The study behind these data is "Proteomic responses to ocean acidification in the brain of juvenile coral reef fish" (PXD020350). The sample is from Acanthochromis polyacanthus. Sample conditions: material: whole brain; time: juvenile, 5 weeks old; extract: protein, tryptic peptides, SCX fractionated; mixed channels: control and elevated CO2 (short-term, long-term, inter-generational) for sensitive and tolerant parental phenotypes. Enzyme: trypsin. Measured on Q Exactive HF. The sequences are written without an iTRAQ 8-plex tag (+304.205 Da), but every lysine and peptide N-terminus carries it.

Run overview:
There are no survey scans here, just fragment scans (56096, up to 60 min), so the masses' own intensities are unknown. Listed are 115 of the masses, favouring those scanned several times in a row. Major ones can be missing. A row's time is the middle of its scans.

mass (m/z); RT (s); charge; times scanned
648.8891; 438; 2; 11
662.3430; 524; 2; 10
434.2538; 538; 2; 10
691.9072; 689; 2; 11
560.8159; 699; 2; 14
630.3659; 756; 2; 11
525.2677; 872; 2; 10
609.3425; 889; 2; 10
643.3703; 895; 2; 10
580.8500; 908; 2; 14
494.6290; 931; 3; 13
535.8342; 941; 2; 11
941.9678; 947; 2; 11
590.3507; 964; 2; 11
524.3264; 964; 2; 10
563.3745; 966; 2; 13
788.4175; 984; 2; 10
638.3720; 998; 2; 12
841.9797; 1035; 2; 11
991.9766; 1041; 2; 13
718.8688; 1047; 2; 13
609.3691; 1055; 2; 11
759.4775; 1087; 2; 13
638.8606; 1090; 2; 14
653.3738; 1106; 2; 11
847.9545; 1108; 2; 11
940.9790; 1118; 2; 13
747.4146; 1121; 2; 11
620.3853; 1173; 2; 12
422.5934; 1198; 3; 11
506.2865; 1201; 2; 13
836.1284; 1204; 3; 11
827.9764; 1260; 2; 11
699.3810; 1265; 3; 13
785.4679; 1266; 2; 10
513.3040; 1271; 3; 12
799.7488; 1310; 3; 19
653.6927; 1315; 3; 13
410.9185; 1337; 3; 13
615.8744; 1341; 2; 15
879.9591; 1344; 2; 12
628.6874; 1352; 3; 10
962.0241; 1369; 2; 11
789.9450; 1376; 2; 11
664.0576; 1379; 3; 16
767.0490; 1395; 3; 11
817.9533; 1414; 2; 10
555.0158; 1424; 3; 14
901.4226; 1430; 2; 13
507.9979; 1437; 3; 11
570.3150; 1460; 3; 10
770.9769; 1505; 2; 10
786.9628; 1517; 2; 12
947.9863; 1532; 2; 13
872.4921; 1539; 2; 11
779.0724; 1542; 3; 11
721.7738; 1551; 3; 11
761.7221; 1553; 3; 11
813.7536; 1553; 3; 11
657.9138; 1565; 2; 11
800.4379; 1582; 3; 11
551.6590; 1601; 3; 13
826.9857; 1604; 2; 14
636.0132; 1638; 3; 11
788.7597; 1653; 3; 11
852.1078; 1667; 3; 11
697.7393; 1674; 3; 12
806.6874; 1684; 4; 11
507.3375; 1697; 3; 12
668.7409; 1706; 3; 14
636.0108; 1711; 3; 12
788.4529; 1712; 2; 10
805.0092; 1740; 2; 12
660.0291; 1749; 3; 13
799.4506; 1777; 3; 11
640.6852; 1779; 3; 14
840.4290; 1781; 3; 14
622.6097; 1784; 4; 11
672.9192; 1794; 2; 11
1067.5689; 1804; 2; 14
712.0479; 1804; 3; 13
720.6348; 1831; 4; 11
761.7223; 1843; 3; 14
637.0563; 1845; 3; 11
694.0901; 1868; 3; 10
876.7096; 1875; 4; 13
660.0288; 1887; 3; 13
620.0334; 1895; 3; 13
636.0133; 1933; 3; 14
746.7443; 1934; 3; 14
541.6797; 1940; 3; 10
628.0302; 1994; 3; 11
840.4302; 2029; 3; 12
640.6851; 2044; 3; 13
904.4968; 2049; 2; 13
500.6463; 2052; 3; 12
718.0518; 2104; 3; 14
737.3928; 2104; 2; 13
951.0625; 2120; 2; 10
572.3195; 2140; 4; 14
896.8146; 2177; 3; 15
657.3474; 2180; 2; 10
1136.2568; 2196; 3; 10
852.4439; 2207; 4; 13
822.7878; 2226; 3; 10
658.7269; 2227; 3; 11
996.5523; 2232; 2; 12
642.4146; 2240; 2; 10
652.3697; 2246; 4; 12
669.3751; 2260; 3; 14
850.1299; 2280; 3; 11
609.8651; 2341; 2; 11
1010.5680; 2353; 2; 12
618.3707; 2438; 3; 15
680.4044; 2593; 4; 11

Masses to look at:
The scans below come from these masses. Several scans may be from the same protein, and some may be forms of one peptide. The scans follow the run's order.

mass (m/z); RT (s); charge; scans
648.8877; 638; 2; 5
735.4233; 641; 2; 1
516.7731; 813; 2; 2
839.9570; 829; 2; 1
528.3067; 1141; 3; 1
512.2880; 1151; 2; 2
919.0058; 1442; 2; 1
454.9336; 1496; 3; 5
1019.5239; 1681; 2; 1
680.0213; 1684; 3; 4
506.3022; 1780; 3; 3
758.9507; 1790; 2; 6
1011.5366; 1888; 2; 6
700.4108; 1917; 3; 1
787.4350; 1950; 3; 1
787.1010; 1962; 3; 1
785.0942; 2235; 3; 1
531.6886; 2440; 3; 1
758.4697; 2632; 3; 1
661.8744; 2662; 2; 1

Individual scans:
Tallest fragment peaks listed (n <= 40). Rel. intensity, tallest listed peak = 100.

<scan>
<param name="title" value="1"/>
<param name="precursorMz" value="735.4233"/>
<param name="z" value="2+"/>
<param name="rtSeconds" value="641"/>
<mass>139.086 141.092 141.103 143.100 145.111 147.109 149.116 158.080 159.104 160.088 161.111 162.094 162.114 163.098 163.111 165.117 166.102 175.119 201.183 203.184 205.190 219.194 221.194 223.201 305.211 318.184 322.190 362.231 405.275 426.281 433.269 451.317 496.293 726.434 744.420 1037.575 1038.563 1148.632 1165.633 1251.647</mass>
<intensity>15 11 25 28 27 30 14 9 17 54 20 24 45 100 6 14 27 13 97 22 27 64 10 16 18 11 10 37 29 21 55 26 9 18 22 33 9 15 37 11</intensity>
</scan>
Peptide candidates:
1) GAPVDSSTK (prob. 98%)
Source protein: Uncharacterized protein (A0A3Q1EYH8)
Fragment annotation: 433.269 -> b2 | 362.231 -> b1 | 1037.575 -> y7 | 405.275 -> a2 | 451.317 -> y1 | 744.420 -> b5 | 305.211 -> tag ion | 726.434 -> y4

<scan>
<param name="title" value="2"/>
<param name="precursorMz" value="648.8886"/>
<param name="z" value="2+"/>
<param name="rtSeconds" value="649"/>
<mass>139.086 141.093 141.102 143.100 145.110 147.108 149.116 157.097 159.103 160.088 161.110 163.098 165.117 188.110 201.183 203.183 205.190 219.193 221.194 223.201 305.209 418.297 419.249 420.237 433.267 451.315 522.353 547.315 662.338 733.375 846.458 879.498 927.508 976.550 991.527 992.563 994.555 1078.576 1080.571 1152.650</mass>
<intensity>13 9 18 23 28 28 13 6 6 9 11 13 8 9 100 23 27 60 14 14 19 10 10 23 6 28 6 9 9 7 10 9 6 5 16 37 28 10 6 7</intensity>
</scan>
Peptide candidates:
1) GGQIDAK (prob. 85%)
Source protein: Uncharacterized protein (A0A3Q1EYH8)
Fragment annotation: 451.315 -> y1 | 305.209 -> tag ion | 419.249 -> b2 | 846.458 -> b6 | 547.315 -> b3 | 522.353 -> y2

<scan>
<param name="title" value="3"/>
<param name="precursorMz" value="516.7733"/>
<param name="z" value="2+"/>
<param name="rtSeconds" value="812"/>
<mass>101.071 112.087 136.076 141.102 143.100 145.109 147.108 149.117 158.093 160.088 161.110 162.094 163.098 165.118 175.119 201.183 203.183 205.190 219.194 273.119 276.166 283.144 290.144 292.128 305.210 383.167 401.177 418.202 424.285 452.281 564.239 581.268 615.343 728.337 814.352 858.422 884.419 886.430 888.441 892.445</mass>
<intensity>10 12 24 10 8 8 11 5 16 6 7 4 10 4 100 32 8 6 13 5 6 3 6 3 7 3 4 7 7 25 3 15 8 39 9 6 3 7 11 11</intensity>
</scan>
Peptide candidates: no confident match

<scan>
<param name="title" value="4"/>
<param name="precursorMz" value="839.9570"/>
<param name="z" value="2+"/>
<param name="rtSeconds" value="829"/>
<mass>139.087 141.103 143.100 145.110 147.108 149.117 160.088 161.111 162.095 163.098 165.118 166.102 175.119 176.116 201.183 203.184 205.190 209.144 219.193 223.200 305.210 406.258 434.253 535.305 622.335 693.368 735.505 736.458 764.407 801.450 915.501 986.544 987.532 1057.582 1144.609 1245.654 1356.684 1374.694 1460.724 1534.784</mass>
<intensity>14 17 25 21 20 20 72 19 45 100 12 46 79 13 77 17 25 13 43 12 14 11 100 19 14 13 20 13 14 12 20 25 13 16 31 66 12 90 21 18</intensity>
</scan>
Peptide candidates:
1) ETSAANQNTALVR (prob. 99%)
Source protein: 2-oxoadipate dehydrogenase complex component E1 (A0A3Q1FI60)
Fragment annotation: 434.253 -> b1 | 175.119 -> y1 | 1245.654 -> y12 | 1144.609 -> y11 | 986.544 -> y9 | 915.501 -> y8 | 535.305 -> b2 | 1057.582 -> y10 | 622.335 -> b3 | 764.407 -> b5 | 305.210 -> tag ion | 693.368 -> b4 | 801.450 -> y7 | 406.258 -> a1

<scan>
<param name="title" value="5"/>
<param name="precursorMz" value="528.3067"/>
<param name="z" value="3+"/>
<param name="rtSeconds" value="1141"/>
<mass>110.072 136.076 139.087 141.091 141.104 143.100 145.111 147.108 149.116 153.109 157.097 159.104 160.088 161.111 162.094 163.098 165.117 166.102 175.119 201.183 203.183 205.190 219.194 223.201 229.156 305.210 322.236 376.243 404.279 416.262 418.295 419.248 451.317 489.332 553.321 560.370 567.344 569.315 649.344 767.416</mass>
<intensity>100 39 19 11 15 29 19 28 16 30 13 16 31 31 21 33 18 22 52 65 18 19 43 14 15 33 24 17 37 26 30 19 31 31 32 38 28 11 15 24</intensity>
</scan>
Peptide candidates:
1) IAALNQDHGLAR (prob. 90%)
Source protein: 2-oxoadipate dehydrogenase complex component E1 (A0A3Q1FI60)
Fragment annotation: 110.072 -> imm. H | 175.119 -> y1 | 560.370 -> b3 | 305.210 -> tag ion | 553.321 -> y5 | 489.332 -> b2 | 418.295 -> b1 | 416.262 -> y4

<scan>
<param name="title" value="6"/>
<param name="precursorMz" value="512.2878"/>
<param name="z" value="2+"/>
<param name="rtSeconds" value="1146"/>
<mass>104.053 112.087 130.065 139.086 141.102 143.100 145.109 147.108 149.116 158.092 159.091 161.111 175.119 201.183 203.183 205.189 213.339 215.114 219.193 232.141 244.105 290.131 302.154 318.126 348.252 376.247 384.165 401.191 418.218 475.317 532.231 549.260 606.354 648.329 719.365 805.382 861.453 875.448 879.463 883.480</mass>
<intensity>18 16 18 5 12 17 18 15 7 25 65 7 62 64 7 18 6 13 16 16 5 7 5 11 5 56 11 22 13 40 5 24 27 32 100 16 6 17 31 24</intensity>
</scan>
Peptide candidates:
1) AVTTDGR (prob. 60%)
Source protein: Rho GTPase activating protein 9 (A0A3Q1GPQ9), if the peptide is right
Fragment annotation: 175.119 -> y1 | 376.247 -> b1 | 475.317 -> b2 | 648.329 -> y6 | 158.092 -> y1-NH3 | 549.260 -> y5 | 112.087 -> imm. R-NH3 | 232.141 -> y2 | 215.114 -> y2-NH3 | 318.126 -> int TTD | 532.231 -> y5-NH3 | 348.252 -> a1

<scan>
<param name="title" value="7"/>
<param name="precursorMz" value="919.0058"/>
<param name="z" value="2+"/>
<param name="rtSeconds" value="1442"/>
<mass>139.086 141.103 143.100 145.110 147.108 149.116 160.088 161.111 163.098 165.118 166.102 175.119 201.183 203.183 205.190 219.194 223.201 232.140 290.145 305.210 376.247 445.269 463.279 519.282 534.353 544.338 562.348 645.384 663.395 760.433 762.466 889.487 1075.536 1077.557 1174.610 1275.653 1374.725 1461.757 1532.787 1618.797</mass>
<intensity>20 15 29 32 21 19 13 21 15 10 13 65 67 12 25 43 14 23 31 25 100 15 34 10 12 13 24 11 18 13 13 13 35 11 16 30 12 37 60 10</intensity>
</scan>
Peptide candidates:
1) ASVTVGEEQISSIGR (prob. 99%)
Source protein: D-aminoacyl-tRNA deacylase (A0A3Q1EW96)
Fragment annotation: 376.247 -> b1 | 175.119 -> y1 | 1461.757 -> y14 | 1075.536 -> y10 | 463.279 -> b2 | 1275.653 -> y12 | 305.210 -> tag ion | 562.348 -> b3 | 232.140 -> y2 | 663.395 -> b4 | 1174.610 -> y11 | 445.269 -> b2-H2O | 544.338 -> b3-H2O | 760.433 -> y7 | 889.487 -> y8 | 762.466 -> b5 | 534.353 -> a3 | 1374.725 -> y13 | 1077.557 -> b8 | 645.384 -> b4-H2O | 519.282 -> y5

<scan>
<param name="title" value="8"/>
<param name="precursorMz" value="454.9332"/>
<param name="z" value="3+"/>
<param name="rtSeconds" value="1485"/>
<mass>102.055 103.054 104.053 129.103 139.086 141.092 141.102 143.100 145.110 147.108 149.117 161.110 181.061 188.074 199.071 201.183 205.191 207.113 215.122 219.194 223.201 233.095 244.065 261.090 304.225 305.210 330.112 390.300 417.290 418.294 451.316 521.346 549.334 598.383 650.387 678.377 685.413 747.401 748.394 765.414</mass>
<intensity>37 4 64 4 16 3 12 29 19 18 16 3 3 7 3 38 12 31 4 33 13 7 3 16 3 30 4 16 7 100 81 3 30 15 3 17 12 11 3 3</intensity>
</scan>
Peptide candidates: unassigned

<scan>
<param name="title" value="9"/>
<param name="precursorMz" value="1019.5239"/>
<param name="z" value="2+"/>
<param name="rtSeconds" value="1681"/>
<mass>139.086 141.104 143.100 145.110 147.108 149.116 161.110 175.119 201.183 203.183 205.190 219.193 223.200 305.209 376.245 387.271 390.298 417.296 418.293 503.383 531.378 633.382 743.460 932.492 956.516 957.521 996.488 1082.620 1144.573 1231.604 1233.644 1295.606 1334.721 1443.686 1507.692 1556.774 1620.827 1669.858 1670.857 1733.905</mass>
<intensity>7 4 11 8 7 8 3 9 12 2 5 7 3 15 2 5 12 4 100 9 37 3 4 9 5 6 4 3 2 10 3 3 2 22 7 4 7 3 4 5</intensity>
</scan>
Peptide candidates:
1) LIPDSPDAQALM[Oxidation]YQR (prob. 90%)
Source protein: Glutathione S-transferase rho (A0A3Q1GXP4)
Fragment annotation: 418.293 -> b1 | 531.378 -> b2 | 1443.686 -> y13-CH4SO | 390.298 -> a1 | 1231.604 -> y11-CH4SO | 932.492 -> y8-CH4SO | 175.119 -> y1 | 503.383 -> a2 | 1507.692 -> y13 | 1556.774 -> y14-CH4SO | 743.460 -> b4 | 996.488 -> y8 | 1295.606 -> y11 | 1144.573 -> y10-CH4SO

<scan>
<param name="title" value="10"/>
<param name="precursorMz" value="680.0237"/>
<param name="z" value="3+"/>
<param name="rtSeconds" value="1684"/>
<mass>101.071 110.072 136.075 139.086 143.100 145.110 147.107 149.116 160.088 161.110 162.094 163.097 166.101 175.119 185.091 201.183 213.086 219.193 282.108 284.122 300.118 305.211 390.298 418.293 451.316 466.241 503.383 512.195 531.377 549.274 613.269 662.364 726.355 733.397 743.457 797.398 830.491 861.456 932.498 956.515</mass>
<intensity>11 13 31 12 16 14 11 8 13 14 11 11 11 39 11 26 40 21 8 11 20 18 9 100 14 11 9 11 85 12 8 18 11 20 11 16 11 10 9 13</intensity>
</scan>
The same neutral mass as scan 9, at another charge and at about the same time. Shared peaks include that scan's b1, b2, b4 and y1.
Peptide candidates:
1) LIPDSPDAQALM[Oxidation]YQR (prob. 99%)
Source protein: Glutathione S-transferase rho (A0A3Q1GXP4)
Fragment annotation: 418.293 -> b1 | 531.377 -> b2 | 213.086 -> int PD | 175.119 -> y1 | 136.075 -> imm. Y | 300.118 -> int PDS | 733.397 -> y6-CH4SO | 662.364 -> y5-CH4SO | 305.211 -> tag ion | 797.398 -> y6 | 549.274 -> y4-CH4SO | 726.355 -> y5 | 743.457 -> b4 | 101.071 -> imm. Q | 466.241 -> y3 | 512.195 -> int PDSPD | 830.491 -> b5 | 185.091 -> int SP | 284.122 -> int PDA | 861.456 -> y7-CH4SO | 390.298 -> a1 | 503.383 -> a2 | 613.269 -> y4 | 282.108 -> int PDS-H2O

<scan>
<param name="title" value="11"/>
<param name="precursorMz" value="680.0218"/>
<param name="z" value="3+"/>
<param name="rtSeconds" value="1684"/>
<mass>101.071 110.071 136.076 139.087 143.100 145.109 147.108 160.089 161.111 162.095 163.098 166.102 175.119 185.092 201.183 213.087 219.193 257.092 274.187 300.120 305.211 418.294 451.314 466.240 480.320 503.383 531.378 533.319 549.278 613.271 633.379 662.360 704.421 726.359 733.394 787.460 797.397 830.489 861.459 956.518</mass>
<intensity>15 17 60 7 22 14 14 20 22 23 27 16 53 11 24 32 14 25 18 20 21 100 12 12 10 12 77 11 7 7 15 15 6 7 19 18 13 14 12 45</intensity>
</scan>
Same precursor as scan 10 and at about the same time. Recurring here: that scan's b1, b2, b5, y1, y3, y4, y5 and y6.
Peptide candidates:
1) LIPDSPDAQALM[Oxidation]YQR (prob. 99%)
Source protein: Glutathione S-transferase rho (A0A3Q1GXP4)
Fragment annotation: 418.294 -> b1 | 531.378 -> b2 | 136.076 -> imm. Y | 175.119 -> y1 | 213.087 -> int PD | 305.211 -> tag ion | 300.120 -> int PDS | 733.394 -> y6-CH4SO | 662.360 -> y5-CH4SO | 101.071 -> imm. Q | 830.489 -> b5 | 797.397 -> y6 | 503.383 -> a2 | 861.459 -> y7-CH4SO | 466.240 -> y3 | 185.092 -> int SP | 613.271 -> y4 | 726.359 -> y5 | 549.278 -> y4-CH4SO

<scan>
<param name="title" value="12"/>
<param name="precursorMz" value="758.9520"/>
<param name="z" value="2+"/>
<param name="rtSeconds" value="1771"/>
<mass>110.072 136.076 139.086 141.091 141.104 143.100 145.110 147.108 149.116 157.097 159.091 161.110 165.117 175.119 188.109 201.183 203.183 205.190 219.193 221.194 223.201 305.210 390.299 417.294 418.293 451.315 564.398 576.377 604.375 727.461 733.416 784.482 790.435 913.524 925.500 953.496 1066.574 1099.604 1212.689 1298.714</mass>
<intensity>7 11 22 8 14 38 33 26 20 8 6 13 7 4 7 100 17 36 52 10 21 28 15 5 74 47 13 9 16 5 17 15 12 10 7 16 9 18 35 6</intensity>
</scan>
Peptide candidates:
1) LWEGYLK (prob. 99%)
Source protein: Glutathione S-transferase rho (A0A3Q1GXP4)
Fragment annotation: 418.293 -> b1 | 451.315 -> y1 | 305.210 -> tag ion | 1099.604 -> y6 | 733.416 -> b3 | 953.496 -> b5 | 604.375 -> b2 | 784.482 -> y4 | 390.299 -> a1 | 564.398 -> y2 | 790.435 -> b4 | 136.076 -> imm. Y | 913.524 -> y5 | 576.377 -> a2 | 1066.574 -> b6 | 925.500 -> a5 | 159.091 -> imm. W | 727.461 -> y3

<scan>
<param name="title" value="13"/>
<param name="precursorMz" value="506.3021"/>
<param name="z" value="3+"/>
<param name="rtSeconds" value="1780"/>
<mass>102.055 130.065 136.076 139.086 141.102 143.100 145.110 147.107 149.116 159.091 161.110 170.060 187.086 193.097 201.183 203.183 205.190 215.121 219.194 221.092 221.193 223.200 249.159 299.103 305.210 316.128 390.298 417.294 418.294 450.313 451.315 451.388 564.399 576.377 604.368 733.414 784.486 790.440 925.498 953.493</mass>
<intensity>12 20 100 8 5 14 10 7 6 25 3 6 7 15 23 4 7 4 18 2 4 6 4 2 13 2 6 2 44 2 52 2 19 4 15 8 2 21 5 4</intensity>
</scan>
The same neutral mass as scan 12, in a different charge state and at about the same time. Shared peaks include that scan's b1, b2, b3, b4, b5, y1, y2 and y4.
Peptide candidates:
1) LWEGYLK (prob. 99%)
Source protein: Glutathione S-transferase rho (A0A3Q1GXP4)
Fragment annotation: 136.076 -> imm. Y | 451.315 -> y1 | 418.294 -> b1 | 159.091 -> imm. W | 790.440 -> b4 | 564.399 -> y2 | 193.097 -> int GY-CO | 604.368 -> b2 | 305.210 -> tag ion | 102.055 -> imm. E | 733.414 -> b3 | 390.298 -> a1 | 925.498 -> a5 | 576.377 -> a2 | 953.493 -> b5 | 784.486 -> y4 | 316.128 -> int WE | 221.092 -> int GY

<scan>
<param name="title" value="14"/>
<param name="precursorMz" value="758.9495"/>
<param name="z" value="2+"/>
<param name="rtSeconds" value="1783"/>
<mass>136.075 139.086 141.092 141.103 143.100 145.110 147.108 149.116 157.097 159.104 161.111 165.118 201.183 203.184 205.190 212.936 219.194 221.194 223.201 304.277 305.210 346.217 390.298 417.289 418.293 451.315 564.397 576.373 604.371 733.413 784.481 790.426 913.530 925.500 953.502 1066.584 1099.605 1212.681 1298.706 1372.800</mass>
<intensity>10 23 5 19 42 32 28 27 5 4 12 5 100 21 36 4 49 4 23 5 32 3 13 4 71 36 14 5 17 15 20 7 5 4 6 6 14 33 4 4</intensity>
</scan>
Same neutral mass as scan 13, at another charge and at about the same time. Recurring here: scan 13's b1, b2, b3, b4, b5, y1, y2 and y4.
Peptide candidates:
1) LWEGYLK (prob. 99%)
Source protein: Glutathione S-transferase rho (A0A3Q1GXP4)
Fragment annotation: 418.293 -> b1 | 451.315 -> y1 | 305.210 -> tag ion | 784.481 -> y4 | 604.371 -> b2 | 733.413 -> b3 | 564.397 -> y2 | 1099.605 -> y6 | 390.298 -> a1 | 136.075 -> imm. Y | 790.426 -> b4 | 953.502 -> b5 | 1066.584 -> b6 | 576.373 -> a2 | 913.530 -> y5 | 925.500 -> a5

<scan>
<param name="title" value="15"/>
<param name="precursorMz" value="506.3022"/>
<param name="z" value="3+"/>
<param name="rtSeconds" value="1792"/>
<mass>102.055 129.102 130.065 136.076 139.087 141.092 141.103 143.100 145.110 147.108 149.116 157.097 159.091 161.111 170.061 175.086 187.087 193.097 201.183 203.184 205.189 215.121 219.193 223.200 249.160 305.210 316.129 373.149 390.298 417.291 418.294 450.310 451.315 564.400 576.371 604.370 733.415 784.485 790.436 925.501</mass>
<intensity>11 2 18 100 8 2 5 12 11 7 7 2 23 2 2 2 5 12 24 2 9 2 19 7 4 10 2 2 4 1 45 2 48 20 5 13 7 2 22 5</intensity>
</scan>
The same precursor as scan 13 and at about the same time. Shared peaks include that scan's b1, b2, b3, b4, y1, y2 and y4.
Peptide candidates:
1) LWEGYLK (prob. 99%)
Source protein: Glutathione S-transferase rho (A0A3Q1GXP4)
Fragment annotation: 136.076 -> imm. Y | 451.315 -> y1 | 418.294 -> b1 | 159.091 -> imm. W | 790.436 -> b4 | 564.400 -> y2 | 604.370 -> b2 | 102.055 -> imm. E | 305.210 -> tag ion | 733.415 -> b3 | 576.371 -> a2 | 390.298 -> a1 | 373.149 -> int WEG | 316.129 -> int WE | 784.485 -> y4

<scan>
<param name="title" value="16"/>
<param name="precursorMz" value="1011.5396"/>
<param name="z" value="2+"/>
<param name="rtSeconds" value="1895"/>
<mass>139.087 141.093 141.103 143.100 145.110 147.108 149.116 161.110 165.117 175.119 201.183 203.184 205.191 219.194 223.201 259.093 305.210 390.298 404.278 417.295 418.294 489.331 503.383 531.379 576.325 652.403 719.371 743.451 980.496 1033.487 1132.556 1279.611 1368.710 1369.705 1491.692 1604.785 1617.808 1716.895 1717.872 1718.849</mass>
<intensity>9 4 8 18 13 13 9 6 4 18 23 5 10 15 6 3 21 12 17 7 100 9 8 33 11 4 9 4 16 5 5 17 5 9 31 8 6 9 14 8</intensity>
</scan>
Compared with scan 9, the neutral mass is about 15.97 Da lighter. The peaks in common include that scan's b1, b2, b4 and y1. Moved by the same mass: that scan's y11 to 1279.611, y13 to 1491.692.
Peptide candidates:
1) LIPDSPDAQALMYQR (prob. 90%)
Source protein: Glutathione S-transferase rho (A0A3Q1GXP4)
Fragment annotation: 418.294 -> b1 | 531.379 -> b2 | 1491.692 -> y13 | 305.210 -> tag ion | 175.119 -> y1 | 1279.611 -> y11 | 980.496 -> y8 | 390.298 -> a1 | 1604.785 -> y14 | 503.383 -> a2 | 743.451 -> b4

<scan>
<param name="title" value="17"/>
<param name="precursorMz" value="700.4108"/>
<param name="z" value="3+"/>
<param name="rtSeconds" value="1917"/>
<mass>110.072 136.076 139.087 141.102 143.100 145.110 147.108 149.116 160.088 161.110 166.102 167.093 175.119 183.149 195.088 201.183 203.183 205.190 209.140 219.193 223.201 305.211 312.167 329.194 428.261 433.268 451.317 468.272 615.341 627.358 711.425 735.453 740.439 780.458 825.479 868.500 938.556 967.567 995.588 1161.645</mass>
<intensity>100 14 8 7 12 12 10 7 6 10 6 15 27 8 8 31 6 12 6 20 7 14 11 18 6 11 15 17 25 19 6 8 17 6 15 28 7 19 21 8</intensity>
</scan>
Peptide candidates:
1) YFPLIGHVQIAQVPGR (prob. 90%)
Source protein: Putative hydroxypyruvate isomerase (A0A3Q1HB66)
Fragment annotation: 110.072 -> imm. H | 868.500 -> y8 | 175.119 -> y1 | 615.341 -> b2 | 995.588 -> b6 | 967.567 -> y9 | 627.358 -> y6 | 329.194 -> y3 | 468.272 -> b1 | 740.439 -> y7 | 167.093 -> int GH-CO | 825.479 -> b4 | 305.211 -> tag ion | 136.076 -> imm. Y | 312.167 -> y3-NH3 | 1161.645 -> y11 | 195.088 -> int GH | 938.556 -> b5 | 428.261 -> y4

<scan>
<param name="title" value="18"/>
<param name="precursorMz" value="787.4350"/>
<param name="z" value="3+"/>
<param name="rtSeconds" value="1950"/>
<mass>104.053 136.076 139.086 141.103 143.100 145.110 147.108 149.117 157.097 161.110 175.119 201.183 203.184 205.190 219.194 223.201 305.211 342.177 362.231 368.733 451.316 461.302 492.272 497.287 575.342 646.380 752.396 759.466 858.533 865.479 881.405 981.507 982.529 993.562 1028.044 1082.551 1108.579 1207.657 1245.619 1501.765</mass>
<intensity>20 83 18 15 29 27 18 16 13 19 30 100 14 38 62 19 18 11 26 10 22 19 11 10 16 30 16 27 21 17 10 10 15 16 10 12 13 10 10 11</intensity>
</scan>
Peptide candidates:
1) GVNAIVYMVDAADREK selected as M+1 (prob. 99%)
Source protein: ADP-ribosylation factor-like 8Bb (A0A3Q1F4C1)
Fragment annotation: 136.076 -> imm. Y | 646.380 -> b4 | 759.466 -> b5 | 362.231 -> b1 | 451.316 -> y1 | 858.533 -> b6 | 104.053 -> imm. M | 461.302 -> b2 | 305.211 -> tag ion | 575.342 -> b3 | 993.562 -> y6 | 1108.579 -> y7 | 1501.765 -> y10 | 1207.657 -> y8 | 368.733 -> y3^2 | 497.287 -> y6^2

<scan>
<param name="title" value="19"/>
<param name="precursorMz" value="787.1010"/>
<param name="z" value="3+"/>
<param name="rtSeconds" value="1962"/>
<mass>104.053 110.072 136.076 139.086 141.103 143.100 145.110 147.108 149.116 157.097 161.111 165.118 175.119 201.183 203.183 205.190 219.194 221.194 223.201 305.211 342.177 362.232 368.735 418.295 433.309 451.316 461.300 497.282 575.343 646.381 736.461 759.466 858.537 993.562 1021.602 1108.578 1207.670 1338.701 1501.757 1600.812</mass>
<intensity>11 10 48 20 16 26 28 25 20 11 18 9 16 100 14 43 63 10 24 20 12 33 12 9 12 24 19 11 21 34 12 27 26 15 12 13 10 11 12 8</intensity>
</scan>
Peptide candidates:
1) GVNAIVYMVDAADREK (prob. 99%)
Source protein: ADP-ribosylation factor-like 8Bb (A0A3Q1F4C1)
Fragment annotation: 136.076 -> imm. Y | 646.381 -> b4 | 362.232 -> b1 | 759.466 -> b5 | 858.537 -> b6 | 451.316 -> y1 | 575.343 -> b3 | 305.211 -> tag ion | 461.300 -> b2 | 993.562 -> y6 | 1108.578 -> y7 | 368.735 -> y3^2 | 1501.757 -> y10 | 736.461 -> y3 | 1021.602 -> b7 | 433.309 -> a2 | 497.282 -> y6^2 | 104.053 -> imm. M | 1338.701 -> y9 | 1207.670 -> y8 | 1600.812 -> y11

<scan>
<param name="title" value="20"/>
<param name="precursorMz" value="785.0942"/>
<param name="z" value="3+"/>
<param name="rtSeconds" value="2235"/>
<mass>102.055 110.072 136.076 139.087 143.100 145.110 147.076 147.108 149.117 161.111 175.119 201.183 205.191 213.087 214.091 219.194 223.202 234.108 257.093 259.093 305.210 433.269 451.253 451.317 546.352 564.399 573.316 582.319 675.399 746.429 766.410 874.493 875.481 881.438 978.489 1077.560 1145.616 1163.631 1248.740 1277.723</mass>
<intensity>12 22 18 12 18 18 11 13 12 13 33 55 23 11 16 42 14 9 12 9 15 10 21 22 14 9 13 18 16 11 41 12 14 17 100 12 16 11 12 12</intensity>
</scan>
Peptide candidates:
1) RFPELESLVPDSLDYIR (prob. 90%)
Source protein: U4/U6 small nuclear ribonucleoprotein Prp31 (A0A3Q1FJ31)
Fragment annotation: 978.489 -> y8 | 766.410 -> y6 | 175.119 -> y1 | 136.076 -> imm. Y | 582.319 -> b7^2 | 881.438 -> y7 | 1145.616 -> b7-H2O | 305.210 -> tag ion | 573.316 -> b7-H2O^2 | 1077.560 -> y9 | 102.055 -> imm. E | 1163.631 -> b7

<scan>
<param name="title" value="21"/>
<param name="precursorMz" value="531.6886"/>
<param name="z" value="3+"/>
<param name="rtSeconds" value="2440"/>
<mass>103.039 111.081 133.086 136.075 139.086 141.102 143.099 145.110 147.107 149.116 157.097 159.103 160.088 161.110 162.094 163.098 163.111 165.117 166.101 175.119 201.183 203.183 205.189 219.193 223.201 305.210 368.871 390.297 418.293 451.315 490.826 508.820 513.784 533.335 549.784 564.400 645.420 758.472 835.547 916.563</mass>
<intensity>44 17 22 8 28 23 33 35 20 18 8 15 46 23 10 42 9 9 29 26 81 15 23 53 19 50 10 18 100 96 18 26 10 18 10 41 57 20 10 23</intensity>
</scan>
Peptide candidates:
1) LNLLTGLLK (prob. 99%)
Source protein: 2-oxoadipate dehydrogenase complex component E1 (A0A3Q1FI60)
Fragment annotation: 418.293 -> b1 | 451.315 -> y1 | 645.420 -> b3 | 305.210 -> tag ion | 564.400 -> y2 | 916.563 -> b6 | 390.297 -> a1 | 835.547 -> y5

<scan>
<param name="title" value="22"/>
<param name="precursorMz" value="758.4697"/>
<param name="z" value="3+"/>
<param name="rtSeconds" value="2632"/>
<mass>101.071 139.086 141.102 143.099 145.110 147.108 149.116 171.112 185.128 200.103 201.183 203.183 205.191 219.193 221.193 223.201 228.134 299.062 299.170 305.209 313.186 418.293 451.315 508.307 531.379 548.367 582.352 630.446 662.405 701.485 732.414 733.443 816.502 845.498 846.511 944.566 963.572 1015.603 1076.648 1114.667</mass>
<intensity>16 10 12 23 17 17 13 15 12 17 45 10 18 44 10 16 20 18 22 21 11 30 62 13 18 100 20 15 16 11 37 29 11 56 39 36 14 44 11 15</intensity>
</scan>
Peptide candidates:
1) INEAIVAVQAIIANPK selected as M+1 (prob. 90%)
Source protein: RNA transcription, translation and transport factor protein (A0A3Q1EN13)
Fragment annotation: 548.367 -> y2 | 451.315 -> y1 | 845.498 -> b5 | 1015.603 -> b7 | 732.414 -> b4 | 944.566 -> b6 | 418.293 -> b1 | 733.443 -> y4 | 299.170 -> int AVQ | 305.209 -> tag ion | 228.134 -> int VQ | 200.103 -> int QA | 101.071 -> imm. Q | 662.405 -> y3 | 1114.667 -> b8 | 171.112 -> int VA | 185.128 -> int AI | 313.186 -> int QAI

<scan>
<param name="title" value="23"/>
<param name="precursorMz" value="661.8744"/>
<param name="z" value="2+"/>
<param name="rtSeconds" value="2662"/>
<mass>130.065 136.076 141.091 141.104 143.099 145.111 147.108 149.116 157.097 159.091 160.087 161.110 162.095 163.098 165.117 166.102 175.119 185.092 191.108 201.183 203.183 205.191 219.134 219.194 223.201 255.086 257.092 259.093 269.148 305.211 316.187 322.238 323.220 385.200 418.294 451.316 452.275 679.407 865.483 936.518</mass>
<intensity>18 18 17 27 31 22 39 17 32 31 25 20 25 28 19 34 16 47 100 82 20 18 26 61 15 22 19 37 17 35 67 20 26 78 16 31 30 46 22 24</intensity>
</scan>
Peptide candidates:
1) FLNWAAPSL (prob. 99%)
Source protein: Mitochondrial carnitine/acylcarnitine carrier protein (A0A3Q1GAC2)
Fragment annotation: 316.187 -> y3 | 679.407 -> b3 | 305.211 -> tag ion | 159.091 -> imm. W | 452.275 -> b1 | 219.134 -> y2 | 936.518 -> b5 | 865.483 -> b4

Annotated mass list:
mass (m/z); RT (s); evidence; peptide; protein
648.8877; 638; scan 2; GGQIDAK; Uncharacterized protein (A0A3Q1EYH8)
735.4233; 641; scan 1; GAPVDSSTK; Uncharacterized protein (A0A3Q1EYH8)
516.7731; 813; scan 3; no label; -
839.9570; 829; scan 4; ETSAANQNTALVR; 2-oxoadipate dehydrogenase complex component E1 (A0A3Q1FI60)
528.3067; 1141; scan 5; IAALNQDHGLAR; 2-oxoadipate dehydrogenase complex component E1 (A0A3Q1FI60)
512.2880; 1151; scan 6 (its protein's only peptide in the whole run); AVTTDGR (uncertain); Rho GTPase activating protein 9 (A0A3Q1GPQ9), if the peptide is right (rests on one peptide)
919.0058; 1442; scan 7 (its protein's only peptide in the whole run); ASVTVGEEQISSIGR; D-aminoacyl-tRNA deacylase (A0A3Q1EW96) (rests on one peptide)
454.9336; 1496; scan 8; no label; -
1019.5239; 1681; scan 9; LIPDSPDAQALM[Oxidation]YQR; Glutathione S-transferase rho (A0A3Q1GXP4)
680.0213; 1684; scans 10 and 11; LIPDSPDAQALM[Oxidation]YQR; Glutathione S-transferase rho (A0A3Q1GXP4)
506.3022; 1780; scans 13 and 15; LWEGYLK; Glutathione S-transferase rho (A0A3Q1GXP4)
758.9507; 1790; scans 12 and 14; LWEGYLK; Glutathione S-transferase rho (A0A3Q1GXP4)
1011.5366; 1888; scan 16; LIPDSPDAQALMYQR; Glutathione S-transferase rho (A0A3Q1GXP4)
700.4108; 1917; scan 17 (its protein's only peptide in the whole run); YFPLIGHVQIAQVPGR; Putative hydroxypyruvate isomerase (A0A3Q1HB66) (rests on one peptide)
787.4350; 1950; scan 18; GVNAIVYMVDAADREK selected as M+1; ADP-ribosylation factor-like 8Bb (A0A3Q1F4C1)
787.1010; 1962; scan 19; GVNAIVYMVDAADREK; ADP-ribosylation factor-like 8Bb (A0A3Q1F4C1)
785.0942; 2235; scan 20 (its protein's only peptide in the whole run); RFPELESLVPDSLDYIR; U4/U6 small nuclear ribonucleoprotein Prp31 (A0A3Q1FJ31) (rests on one peptide)
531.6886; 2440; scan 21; LNLLTGLLK; 2-oxoadipate dehydrogenase complex component E1 (A0A3Q1FI60)
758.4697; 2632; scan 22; INEAIVAVQAIIANPK selected as M+1; RNA transcription, translation and transport factor protein (A0A3Q1EN13)
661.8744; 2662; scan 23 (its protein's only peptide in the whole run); FLNWAAPSL; Mitochondrial carnitine/acylcarnitine carrier protein (A0A3Q1GAC2) (rests on one peptide)

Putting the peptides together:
- Scans 1 and 2: 2 peptides of Uncharacterized protein (A0A3Q1EYH8). These scans cover residues 84-92 and 278-284 of its 445 residues.
- Scans 4, 5 and 21: 3 peptides of 2-oxoadipate dehydrogenase complex component E1 (A0A3Q1FI60). These scans cover residues 52-63, 232-240 and 826-838 of its 923 residues.
- Scans 9, 10, 11, 12, 13, 14, 15 and 16: 2 peptides of Glutathione S-transferase rho (A0A3Q1GXP4). These scans cover residues 88-102 and 146-152 of its 223 residues.